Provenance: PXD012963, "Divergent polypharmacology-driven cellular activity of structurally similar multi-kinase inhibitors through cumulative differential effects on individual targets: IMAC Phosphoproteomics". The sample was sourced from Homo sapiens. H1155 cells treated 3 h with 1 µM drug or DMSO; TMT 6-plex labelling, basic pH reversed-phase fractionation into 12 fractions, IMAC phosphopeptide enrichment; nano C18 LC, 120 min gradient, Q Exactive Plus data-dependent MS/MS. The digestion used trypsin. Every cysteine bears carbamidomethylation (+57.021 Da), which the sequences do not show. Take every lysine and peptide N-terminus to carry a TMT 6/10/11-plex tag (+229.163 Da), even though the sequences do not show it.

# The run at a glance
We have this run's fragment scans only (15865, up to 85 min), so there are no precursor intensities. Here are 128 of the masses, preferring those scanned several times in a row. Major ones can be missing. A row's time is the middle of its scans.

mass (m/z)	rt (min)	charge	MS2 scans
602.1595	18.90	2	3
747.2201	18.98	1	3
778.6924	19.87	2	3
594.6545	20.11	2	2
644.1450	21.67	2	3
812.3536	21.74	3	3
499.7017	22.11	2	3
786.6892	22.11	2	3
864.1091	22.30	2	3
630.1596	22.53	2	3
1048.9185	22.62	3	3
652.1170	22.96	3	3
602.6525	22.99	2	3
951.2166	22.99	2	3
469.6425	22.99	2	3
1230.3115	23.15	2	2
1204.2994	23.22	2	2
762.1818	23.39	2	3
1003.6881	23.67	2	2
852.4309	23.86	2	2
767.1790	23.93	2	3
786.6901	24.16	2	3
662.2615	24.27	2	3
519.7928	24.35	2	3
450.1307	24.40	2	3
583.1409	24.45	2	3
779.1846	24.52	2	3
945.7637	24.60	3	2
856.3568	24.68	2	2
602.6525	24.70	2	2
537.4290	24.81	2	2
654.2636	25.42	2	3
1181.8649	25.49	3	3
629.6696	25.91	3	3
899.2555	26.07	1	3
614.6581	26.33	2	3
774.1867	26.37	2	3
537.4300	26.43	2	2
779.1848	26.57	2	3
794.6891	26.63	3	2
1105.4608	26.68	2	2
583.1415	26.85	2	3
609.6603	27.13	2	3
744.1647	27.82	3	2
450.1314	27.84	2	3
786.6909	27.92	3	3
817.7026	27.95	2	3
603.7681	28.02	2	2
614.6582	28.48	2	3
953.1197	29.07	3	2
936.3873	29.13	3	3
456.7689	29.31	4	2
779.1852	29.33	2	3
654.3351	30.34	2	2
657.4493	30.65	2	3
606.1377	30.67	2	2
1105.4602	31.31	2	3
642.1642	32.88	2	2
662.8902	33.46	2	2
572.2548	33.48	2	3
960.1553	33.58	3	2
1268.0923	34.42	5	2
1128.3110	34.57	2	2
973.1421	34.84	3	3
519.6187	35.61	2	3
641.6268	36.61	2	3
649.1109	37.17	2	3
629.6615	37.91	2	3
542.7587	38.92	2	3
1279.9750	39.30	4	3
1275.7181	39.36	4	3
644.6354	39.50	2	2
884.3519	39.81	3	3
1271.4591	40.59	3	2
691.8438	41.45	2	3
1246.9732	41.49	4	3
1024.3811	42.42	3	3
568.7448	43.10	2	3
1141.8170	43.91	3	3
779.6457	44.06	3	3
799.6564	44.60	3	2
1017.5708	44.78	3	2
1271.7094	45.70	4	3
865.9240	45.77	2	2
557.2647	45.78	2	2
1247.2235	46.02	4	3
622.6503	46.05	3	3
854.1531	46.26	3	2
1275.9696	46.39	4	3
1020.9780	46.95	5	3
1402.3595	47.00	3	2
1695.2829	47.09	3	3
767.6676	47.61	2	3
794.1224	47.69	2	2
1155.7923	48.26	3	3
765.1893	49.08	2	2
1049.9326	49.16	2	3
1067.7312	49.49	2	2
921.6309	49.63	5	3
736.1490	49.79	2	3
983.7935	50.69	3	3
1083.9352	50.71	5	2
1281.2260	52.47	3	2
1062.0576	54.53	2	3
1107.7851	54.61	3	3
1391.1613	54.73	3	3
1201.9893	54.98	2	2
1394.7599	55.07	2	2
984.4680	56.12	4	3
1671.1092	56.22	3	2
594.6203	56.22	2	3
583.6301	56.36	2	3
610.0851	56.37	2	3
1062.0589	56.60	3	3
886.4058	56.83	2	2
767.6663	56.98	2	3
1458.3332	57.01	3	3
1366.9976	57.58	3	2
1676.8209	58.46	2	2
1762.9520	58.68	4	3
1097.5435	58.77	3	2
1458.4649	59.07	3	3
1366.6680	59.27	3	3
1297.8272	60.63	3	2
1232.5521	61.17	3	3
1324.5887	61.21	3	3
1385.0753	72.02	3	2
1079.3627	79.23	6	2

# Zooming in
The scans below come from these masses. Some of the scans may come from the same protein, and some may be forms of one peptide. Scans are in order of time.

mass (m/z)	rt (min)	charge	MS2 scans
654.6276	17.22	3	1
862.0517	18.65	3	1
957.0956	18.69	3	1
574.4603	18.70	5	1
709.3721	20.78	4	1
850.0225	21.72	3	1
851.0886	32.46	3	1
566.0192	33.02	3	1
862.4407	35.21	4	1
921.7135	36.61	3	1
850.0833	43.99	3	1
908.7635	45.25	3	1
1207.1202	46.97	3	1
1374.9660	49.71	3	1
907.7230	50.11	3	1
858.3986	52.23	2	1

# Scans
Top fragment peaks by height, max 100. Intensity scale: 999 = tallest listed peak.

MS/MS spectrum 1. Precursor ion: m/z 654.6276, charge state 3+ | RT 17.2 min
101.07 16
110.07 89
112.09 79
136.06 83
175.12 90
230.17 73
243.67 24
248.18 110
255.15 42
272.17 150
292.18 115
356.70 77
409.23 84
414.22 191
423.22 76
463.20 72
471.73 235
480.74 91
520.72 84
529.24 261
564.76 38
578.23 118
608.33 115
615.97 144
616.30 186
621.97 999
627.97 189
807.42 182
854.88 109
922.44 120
Matched peaks: 175.12 y1 +R; 272.17 y2 +P; 409.23 y3 +H; 608.33 y5 +AQ; 807.42 y7 +AQ; 922.44 y8 +D; 463.20 b6^2; 520.72 b7^2 +D; 578.23 b8^2 +D; 255.15 y2-NH3; 292.18 b4-H3PO4^2; 356.70 b5-H3PO4^2; 414.22 b6-H3PO4^2; 471.73 b7-H3PO4^2; 529.24 b8-H3PO4^2; 564.76 b9-H3PO4^2; 621.97 p-H3PO4^3; 101.07 immonium Q; 110.07 immonium H; 112.09 immonium R-NH3; 230.17 cleaved tag
Matches:
  ARGS(+79.97)EDDDAQAQHPR (prob. 0.99)

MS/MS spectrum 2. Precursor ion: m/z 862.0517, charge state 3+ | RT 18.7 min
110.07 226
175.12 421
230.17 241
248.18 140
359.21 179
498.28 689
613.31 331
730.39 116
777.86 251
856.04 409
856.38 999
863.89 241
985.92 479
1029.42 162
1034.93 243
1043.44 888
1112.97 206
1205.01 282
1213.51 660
Matched peaks: 175.12 y1 +R; 498.28 y4 +SHV; 613.31 y5 +D; 1029.42 y9; 1112.97 y18^2; 359.21 b1 +E; 730.39 b4 +LEE; 777.86 b10^2; 863.89 b12^2 +GD; 985.92 b14^2 +ED; 1043.44 b15^2 +D; 1205.01 b18^2 +SHV; 1034.93 b15-NH3^2; 856.04 p-NH3^3; 110.07 immonium H; 230.17 cleaved tag; 856.38 p-NH3^3 iso1
Matches:
  ELEECQRNHEGDEDDSHVR via the M+1 peak (prob. 0.90)

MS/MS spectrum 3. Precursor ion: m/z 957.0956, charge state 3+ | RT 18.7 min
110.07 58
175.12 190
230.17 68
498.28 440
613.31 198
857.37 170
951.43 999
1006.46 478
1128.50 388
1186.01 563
Matched peaks: 175.12 y1 +R; 498.28 y4 +SHV; 613.31 y5 +D; 857.37 y7 +ED; 1006.46 b14^2; 1128.50 b16^2 +ED; 1186.01 b17^2 +D; 110.07 immonium H; 230.17 cleaved tag
Matches:
  ERELEECQRNHEGDEDDSHVR via the M+1 peak (prob. 0.60)

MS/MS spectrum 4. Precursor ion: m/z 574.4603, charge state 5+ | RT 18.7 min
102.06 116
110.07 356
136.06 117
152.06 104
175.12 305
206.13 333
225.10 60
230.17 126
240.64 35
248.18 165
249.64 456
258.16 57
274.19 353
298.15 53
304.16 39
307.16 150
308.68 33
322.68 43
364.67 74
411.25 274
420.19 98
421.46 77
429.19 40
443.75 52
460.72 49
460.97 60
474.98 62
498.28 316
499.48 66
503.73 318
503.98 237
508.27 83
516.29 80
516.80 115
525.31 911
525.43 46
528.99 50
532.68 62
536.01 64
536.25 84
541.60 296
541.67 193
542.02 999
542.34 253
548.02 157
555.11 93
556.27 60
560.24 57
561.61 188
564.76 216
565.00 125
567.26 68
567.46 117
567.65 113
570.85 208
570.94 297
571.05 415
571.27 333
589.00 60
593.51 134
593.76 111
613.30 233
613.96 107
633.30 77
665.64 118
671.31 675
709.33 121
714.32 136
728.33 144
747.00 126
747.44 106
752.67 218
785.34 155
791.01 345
Matched peaks: 175.12 y1 +R; 274.19 y2 +V; 411.25 y3 +H; 206.13 y3^2; 498.28 y4 +S; 249.64 y4^2; 613.30 y5 +D; 307.16 y5^2; 728.33 y6 +D; 364.67 y6^2; 429.19 y7^2 +E; 785.34 y19^3; 258.16 b2^2 +ER; 322.68 b3^2 +E; 443.75 b5^2 +LE; 508.27 b6^2 +E; 570.94 b11^3; 613.96 b12^3 +E; 671.31 b14^3 +GD; 714.32 b15^3 +E; 752.67 b16^3 +D; 791.01 b17^3 +D; 240.64 y4-H2O^2; 298.15 y5-H2O^2; 420.19 y7-H2O^2; 571.05 p-NH3^5; 225.10 int(SH); 102.06 immonium E; 110.07 immonium H; 230.17 cleaved tag
Matches:
  ERELEECQRNHEGDEDDSHVR (prob. 0.99)

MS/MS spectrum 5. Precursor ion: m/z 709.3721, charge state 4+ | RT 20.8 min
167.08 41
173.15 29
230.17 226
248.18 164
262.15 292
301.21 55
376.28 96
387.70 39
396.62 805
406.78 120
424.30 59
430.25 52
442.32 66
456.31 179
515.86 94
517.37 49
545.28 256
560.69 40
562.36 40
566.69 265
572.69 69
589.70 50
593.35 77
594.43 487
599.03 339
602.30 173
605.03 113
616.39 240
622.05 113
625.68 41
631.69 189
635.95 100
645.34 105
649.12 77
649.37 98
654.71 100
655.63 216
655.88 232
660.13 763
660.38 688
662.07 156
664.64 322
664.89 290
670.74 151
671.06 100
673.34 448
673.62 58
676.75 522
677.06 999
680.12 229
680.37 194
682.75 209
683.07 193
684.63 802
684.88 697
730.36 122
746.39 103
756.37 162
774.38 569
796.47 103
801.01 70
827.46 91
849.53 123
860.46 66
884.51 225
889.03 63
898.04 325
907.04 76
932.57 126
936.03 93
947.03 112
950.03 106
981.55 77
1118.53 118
Matched peaks: 376.28 y1 +K; 594.43 y4^2 +PKK; 396.62 y4^3; 301.21 b1 +A; 430.25 b2 +E; 545.28 b3 +D; 602.30 b4 +G; 673.34 b5 +A; 774.38 b6 +T; 635.95 y5-H3PO4^2; 801.01 y8-H3PO4^2; 849.53 y9-H3PO4^2; 981.55 y11-H3PO4^2; 756.37 b6-H2O; 645.34 a5; 746.39 a6; 684.63 p-H3PO4^4; 230.17 cleaved tag; 684.88 p-H3PO4^4 iso1
Matches:
  AEDGATPS(+79.97)PSNET(+79.97)PKKK via the M+1 peak (prob. 0.90)
  AEDGATPS(+79.97)PS(+79.97)NETPKKK via the M+1 peak (prob. 0.05)

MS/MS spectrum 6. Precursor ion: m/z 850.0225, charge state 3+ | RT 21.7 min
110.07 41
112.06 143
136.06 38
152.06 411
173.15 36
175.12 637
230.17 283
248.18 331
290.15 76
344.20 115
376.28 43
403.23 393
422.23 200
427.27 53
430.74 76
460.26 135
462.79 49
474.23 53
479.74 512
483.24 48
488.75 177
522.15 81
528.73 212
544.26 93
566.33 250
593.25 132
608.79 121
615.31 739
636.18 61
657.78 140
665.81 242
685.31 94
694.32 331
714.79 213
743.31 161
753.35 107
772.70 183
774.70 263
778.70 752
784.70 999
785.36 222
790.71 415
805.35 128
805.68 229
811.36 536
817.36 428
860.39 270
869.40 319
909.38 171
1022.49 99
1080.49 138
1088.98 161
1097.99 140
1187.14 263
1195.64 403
Matched peaks: 175.12 y1 +R; 290.15 y2 +D; 403.23 y3 +L; 615.31 y5 +PD; 460.26 b2 +TE; 344.20 b4^2 +AR; 528.73 b7^2 +SS(+79.97)D; 593.25 b8^2 +E; 657.78 b9^2 +E; 714.79 b10^2 +N; 743.31 b11^2 +G; 483.24 y9-H3PO4^2; 1022.49 y10-H3PO4; 422.23 b6-H3PO4^2; 479.74 b7-H3PO4^2; 544.26 b8-H3PO4^2; 608.79 b9-H3PO4^2; 665.81 b10-H3PO4^2; 694.32 b11-H3PO4^2; 817.36 p-H3PO4^3; 230.17 cleaved tag
Matches:
  TEARSS(+79.97)DEENGPPSS(+79.97)PDLDR (prob. 0.50)
  TEARS(+79.97)SDEENGPPSS(+79.97)PDLDR (prob. 0.30)
  TEARSS(+79.97)DEENGPPS(+79.97)SPDLDR (prob. 0.10)
  TEARS(+79.97)SDEENGPPS(+79.97)SPDLDR (prob. 0.05)

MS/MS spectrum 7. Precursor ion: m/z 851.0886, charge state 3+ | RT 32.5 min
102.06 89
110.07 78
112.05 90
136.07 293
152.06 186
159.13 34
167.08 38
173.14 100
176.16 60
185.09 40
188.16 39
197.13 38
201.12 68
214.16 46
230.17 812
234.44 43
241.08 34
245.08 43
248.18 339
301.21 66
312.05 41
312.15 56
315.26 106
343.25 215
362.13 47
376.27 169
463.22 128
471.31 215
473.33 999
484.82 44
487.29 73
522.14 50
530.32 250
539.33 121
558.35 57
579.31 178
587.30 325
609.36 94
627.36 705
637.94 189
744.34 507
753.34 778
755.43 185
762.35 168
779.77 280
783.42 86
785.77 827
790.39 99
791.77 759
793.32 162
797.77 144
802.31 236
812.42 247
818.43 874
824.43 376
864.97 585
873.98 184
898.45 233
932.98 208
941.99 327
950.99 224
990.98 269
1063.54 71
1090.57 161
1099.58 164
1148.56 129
Matched peaks: 376.27 y1 +K; 473.33 y2 +P; 579.31 y5^2 +KCS(+79.97); 343.25 b1 +I; 471.31 b2 +Q; 558.35 b3 +S; 1063.54 b8; 312.15 y3-NH3^2; 530.32 y5-H3PO4^2; 864.97 y12-H3PO4^2; 627.36 b4-H3PO4; 990.98 b14-H3PO4^2; 315.26 a1; 818.43 p-H3PO4^3; 102.06 immonium E; 230.17 cleaved tag
Matches:
  IQSS(+79.97)PGALSEDKCS(+79.97)PK (prob. 0.98)

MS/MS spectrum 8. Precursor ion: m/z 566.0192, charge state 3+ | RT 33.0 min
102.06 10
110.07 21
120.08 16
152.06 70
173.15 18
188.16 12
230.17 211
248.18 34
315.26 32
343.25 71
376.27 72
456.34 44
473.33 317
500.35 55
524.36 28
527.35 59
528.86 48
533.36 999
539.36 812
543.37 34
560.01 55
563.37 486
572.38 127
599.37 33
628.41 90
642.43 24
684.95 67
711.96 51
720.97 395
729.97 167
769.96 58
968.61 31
Matched peaks: 376.27 y1 +K; 473.33 y2 +P; 343.25 b1 +L; 456.34 b2 +L; 543.37 b3 +S; 500.35 b5^2 +VK; 528.86 b6^2 +G; 599.37 y4-H3PO4; 628.41 y8-H3PO4^2; 563.37 b7-H3PO4^2; 315.26 a1; 533.36 p-H3PO4^3; 560.01 p-H2O^3; 230.17 cleaved tag
Matches:
  LLSVKGS(+79.97)PK (prob. 0.99)

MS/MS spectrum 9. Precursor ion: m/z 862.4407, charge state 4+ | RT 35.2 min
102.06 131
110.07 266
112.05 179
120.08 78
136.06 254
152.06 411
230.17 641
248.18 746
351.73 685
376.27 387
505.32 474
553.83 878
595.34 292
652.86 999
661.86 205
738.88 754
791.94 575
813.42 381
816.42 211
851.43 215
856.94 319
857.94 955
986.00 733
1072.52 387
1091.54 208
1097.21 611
Matched peaks: 376.27 y1 +K; 505.32 y2 +E; 553.83 y5^2 +KED; 661.86 y7^2 +TD; 791.94 y9^2 +FL; 986.00 y13^2; 351.73 b2^2 +KD; 595.34 b7^2; 652.86 b8^2 +D; 738.88 b10^2 +GD; 857.94 p-H2O^4; 102.06 immonium E; 120.08 immonium F; 230.17 cleaved tag
Matches:
  KDLGSTEDGDGTDDFLTDKEDEK (prob. 0.90)

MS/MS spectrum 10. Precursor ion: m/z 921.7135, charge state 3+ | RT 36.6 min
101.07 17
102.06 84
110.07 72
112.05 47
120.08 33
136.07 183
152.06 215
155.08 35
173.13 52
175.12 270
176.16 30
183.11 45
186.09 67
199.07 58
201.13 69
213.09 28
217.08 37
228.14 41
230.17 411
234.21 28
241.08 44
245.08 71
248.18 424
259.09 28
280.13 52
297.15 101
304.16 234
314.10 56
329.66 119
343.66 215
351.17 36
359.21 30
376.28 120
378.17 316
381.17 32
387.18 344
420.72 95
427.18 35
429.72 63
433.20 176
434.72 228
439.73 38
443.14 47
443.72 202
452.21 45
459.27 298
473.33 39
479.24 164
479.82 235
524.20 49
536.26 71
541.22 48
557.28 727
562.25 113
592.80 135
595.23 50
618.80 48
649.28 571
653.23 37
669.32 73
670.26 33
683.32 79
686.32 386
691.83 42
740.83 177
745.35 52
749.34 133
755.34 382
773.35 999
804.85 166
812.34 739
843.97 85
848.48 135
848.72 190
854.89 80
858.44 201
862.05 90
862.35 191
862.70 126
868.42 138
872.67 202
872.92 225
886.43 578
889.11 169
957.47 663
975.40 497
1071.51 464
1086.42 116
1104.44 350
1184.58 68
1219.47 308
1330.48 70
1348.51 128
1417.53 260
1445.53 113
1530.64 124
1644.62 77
Matched peaks: 175.12 y1 +R; 304.16 y2 +E; 433.20 y3 +E; 562.25 y4 +E; 649.28 y5 +S; 812.34 y6 +Y; 975.40 y7 +Y; 1104.44 y8 +E; 1219.47 y9 +D; 1348.51 y10 +E; 359.21 b1 +E; 1417.53 y11-H2O; 557.28 b3-CH4SO; 686.32 b4-CH4SO; 102.06 immonium E; 136.07 immonium Y; 230.17 cleaved tag
Matches:
  EM(+15.99)DES(+79.97)LANLSEDEYYSEEER (prob. 0.85)
  EM(+15.99)DESLANLS(+79.97)EDEYYSEEER (prob. 0.10)

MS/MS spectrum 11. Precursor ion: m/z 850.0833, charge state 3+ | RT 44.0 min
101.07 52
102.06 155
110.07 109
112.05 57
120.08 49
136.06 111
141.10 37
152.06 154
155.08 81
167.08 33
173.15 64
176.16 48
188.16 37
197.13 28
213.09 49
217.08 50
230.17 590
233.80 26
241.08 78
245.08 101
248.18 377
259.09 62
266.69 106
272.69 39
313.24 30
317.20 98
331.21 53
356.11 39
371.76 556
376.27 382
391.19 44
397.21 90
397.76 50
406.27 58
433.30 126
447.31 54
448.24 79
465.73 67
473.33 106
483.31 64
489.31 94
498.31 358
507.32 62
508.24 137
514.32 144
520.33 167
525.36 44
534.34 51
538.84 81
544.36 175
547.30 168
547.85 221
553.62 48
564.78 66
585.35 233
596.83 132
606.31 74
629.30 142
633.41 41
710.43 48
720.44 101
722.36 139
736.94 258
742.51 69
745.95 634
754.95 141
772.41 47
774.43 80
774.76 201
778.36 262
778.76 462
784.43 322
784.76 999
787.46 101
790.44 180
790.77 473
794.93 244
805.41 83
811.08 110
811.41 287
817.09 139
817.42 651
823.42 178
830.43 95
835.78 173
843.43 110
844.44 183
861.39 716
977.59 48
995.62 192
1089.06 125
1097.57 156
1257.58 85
Matched peaks: 376.27 y1 +K; 266.69 y2^2 +R; 742.51 y4 +PL; 371.76 y4^2; 547.30 y7^2 +PSS(+79.97); 596.83 y8^2 +V; 794.93 y12^2; 317.20 b1 +S; 448.24 b2 +M; 606.31 b4 +GT; 778.36 b6 +GD; 406.27 y5-H3PO4^2; 995.62 y7-H3PO4; 498.31 y7-H3PO4^2; 547.85 y8-H3PO4^2; 745.95 y12-H3PO4^2; 861.39 b7-H3PO4; 817.09 p-H3PO4^3; 397.21 int(PGLE); 102.06 immonium E; 230.17 cleaved tag; 817.42 p-H3PO4^3 iso1
Matches:
  SMGTGDT(+79.97)PGLEVPSS(+79.97)PLRK via the M+1 peak (prob. 0.90)
  SMGTGDT(+79.97)PGLEVPS(+79.97)SPLRK via the M+1 peak (prob. 0.05)

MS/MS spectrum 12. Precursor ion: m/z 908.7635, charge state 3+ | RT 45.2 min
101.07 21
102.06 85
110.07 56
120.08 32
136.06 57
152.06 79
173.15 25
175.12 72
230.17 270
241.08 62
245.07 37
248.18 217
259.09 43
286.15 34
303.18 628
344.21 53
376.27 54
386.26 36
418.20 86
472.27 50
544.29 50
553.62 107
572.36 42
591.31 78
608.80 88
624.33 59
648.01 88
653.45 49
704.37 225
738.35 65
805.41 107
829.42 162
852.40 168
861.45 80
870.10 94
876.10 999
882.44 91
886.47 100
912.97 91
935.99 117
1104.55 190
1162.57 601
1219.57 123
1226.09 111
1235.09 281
Matched peaks: 175.12 y1 +R; 303.18 y2 +Q; 418.20 y3 +D; 344.21 b1 +N; 472.27 b2 +Q; 861.45 b5 +FLE; 1104.55 b7 +NE; 1219.57 b8 +D; 912.97 b11^2 +TKF; 286.15 y2-NH3; 704.37 y10-H3PO4^2; 1162.57 b16-H3PO4^2; 876.10 p-H3PO4^3; 245.07 int(ED); 101.07 immonium Q; 102.06 immonium E; 120.08 immonium F; 230.17 cleaved tag
Matches:
  NQFLENEDTKFSLS(+79.97)DDQR (prob. 0.55)
  NQFLENEDTKFS(+79.97)LSDDQR (prob. 0.40)

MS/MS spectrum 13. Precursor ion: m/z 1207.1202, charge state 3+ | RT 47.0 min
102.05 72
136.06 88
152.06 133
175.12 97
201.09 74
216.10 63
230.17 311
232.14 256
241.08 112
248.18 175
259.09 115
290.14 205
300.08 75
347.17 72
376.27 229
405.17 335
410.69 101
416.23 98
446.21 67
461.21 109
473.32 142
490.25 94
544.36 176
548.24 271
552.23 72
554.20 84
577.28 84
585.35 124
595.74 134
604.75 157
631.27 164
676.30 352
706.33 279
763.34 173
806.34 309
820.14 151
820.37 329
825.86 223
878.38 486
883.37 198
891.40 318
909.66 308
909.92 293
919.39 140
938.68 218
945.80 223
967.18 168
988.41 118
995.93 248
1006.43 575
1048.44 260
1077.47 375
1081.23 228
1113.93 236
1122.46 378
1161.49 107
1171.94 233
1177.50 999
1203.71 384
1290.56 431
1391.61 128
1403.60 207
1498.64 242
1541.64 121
Matched peaks: 490.25 b2 +ME; 577.28 b3 +S; 706.33 b4 +E; 763.34 b5 +G; 820.37 b6 +G; 891.40 b7 +A; 102.05 immonium E; 230.17 cleaved tag
Matches:
  MESEGGAEDS(+79.97)AEEGDPLDDDVNEDQGDDQLE (prob. 0.55)

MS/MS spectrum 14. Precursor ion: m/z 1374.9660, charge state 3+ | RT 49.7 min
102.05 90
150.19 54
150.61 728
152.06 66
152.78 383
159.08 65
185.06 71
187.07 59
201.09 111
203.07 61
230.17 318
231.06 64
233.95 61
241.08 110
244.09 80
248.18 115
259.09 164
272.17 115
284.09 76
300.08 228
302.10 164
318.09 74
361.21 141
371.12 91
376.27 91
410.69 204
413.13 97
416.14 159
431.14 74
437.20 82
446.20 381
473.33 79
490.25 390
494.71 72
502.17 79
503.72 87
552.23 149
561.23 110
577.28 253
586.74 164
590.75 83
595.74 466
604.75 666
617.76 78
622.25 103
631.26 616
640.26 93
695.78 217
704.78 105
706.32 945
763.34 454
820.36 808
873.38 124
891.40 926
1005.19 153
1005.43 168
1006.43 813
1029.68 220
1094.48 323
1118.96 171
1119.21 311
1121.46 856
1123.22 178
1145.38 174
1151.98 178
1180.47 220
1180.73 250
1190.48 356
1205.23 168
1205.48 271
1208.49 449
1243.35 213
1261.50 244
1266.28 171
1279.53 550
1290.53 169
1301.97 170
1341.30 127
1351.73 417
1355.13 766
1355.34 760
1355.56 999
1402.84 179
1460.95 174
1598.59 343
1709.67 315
Matched peaks: 376.27 y1 +K; 361.21 b1 +M; 490.25 b2 +E; 577.28 b3 +S; 706.32 b4 +E; 763.34 b5 +G; 820.36 b6 +G; 891.40 b7 +A; 102.05 immonium E; 230.17 cleaved tag
Matches:
  MESEGGAEDSAEEGDPLDDDVNEDQGDDQLELIK (prob. 0.60)

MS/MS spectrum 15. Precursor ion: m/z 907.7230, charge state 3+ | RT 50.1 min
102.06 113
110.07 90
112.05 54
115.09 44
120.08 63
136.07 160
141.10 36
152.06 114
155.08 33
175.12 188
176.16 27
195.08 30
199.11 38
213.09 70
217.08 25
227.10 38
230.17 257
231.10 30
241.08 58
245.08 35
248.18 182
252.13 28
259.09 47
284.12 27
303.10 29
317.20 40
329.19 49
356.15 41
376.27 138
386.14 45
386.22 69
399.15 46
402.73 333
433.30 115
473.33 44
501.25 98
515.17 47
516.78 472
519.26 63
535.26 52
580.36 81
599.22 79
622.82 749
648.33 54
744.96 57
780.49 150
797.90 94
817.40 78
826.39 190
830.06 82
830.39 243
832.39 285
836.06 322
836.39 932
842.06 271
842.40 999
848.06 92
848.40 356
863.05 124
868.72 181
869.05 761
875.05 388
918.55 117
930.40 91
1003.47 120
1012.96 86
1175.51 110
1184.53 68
Matched peaks: 175.12 y1 +R; 535.26 y5; 402.73 y7^2 +RI; 516.78 y9^2 +LD; 622.82 y11^2 +PD; 317.20 b1 +S; 599.22 b3 +S(+79.97)D; 797.90 y15-H3PO4^2; 386.22 b2-H3PO4; 501.25 b3-H3PO4; 930.40 b7-H3PO4; 252.13 int(GPP); 102.06 immonium E; 230.17 cleaved tag
Matches:
  SS(+79.97)DEENGPPSS(+79.97)PDLDRIAASMR via the M+1 peak (prob. 0.70)
  SS(+79.97)DEENGPPS(+79.97)SPDLDRIAASMR via the M+1 peak (prob. 0.15)
  S(+79.97)SDEENGPPSS(+79.97)PDLDRIAASMR via the M+1 peak (prob. 0.05)

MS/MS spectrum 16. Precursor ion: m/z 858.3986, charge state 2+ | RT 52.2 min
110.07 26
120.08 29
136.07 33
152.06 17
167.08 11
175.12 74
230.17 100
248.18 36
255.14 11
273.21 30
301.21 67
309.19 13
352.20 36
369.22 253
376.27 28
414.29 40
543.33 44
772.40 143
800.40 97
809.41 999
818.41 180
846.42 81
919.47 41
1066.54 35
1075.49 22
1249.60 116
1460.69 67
Matched peaks: 175.12 y1 +R; 369.22 y3 +PP; 301.21 b1 +A; 414.29 b2 +L; 543.33 b3 +E; 772.40 b5 +ND; 919.47 b6 +F; 1066.54 b7 +F; 255.14 y2-NH3; 352.20 y3-NH3; 846.42 y7-H3PO4; 1075.49 y9-H3PO4; 1249.60 b9-H3PO4; 273.21 a1; 809.41 p-H3PO4^2; 120.08 immonium F; 230.17 cleaved tag
Matches:
  ALENDFFNS(+79.97)PPR (prob. 0.99)

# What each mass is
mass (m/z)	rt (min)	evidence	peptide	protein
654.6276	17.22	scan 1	ARGS(+79.97)EDDDAQAQHPR	ANKRD11
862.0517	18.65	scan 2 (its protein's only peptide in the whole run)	ELEECQRNHEGDEDDSHVR via the M+1 peak	STUB1 (rests on one peptide)
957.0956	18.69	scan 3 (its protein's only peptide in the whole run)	ERELEECQRNHEGDEDDSHVR via the M+1 peak (uncertain)	STUB1, if the peptide is right (rests on one peptide)
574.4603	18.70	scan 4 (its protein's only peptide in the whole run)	ERELEECQRNHEGDEDDSHVR	STUB1 (rests on one peptide)
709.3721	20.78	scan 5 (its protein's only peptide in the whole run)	AEDGATPS(+79.97)PSNET(+79.97)PKKK via the M+1 peak (site uncertain)	MARCKS (rests on one peptide)
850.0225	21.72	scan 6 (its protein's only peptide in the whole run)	TEARSS(+79.97)DEENGPPSS(+79.97)PDLDR (site uncertain)	AKT1S1 (rests on one peptide)
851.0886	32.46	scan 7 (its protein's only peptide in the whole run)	IQSS(+79.97)PGALSEDKCS(+79.97)PK	KIF24 (rests on one peptide)
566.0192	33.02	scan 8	LLSVKGS(+79.97)PK	SPEN
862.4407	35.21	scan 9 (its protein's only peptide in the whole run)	KDLGSTEDGDGTDDFLTDKEDEK	SURF2 (rests on one peptide)
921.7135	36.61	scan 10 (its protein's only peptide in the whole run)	EM(+15.99)DES(+79.97)LANLSEDEYYSEEER (site uncertain)	KDM1A (rests on one peptide)
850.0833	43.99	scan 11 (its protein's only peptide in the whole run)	SMGTGDT(+79.97)PGLEVPSS(+79.97)PLRK via the M+1 peak (site uncertain)	ZC3HC1 (rests on one peptide)
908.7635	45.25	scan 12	NQFLENEDTKFSLS(+79.97)DDQR (site uncertain)	ANKRD11
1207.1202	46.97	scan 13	MESEGGAEDS(+79.97)AEEGDPLDDDVNEDQGDDQLE (uncertain)	HNRNPCL1, if the peptide is right
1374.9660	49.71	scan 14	MESEGGAEDSAEEGDPLDDDVNEDQGDDQLELIK (uncertain)	HNRNPCL1, if the peptide is right
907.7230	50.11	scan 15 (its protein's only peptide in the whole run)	SS(+79.97)DEENGPPSS(+79.97)PDLDRIAASMR via the M+1 peak (site uncertain)	AKT1S1 (rests on one peptide)
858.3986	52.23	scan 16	ALENDFFNS(+79.97)PPR	RRN3 (or a close relative)

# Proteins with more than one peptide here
- Scans 1 and 12: 2 peptides of Ankyrin repeat domain-containing protein 11 (ANKRD11, Q6UB99). These scans cover residues 821-838 and 2371-2385 of its 2663 residues.
- Scans 2 and 4: 2 peptides of E3 ubiquitin-protein ligase CHIP (STUB1, Q9UNE7). These scans cover residues 174-194 of its 303 residues. Scan 3 may belong here too.
- Scans 6 and 15: 2 peptides of Proline-rich AKT1 substrate 1 (AKT1S1, Q96B36). These scans cover residues 198-223 of its 256 residues.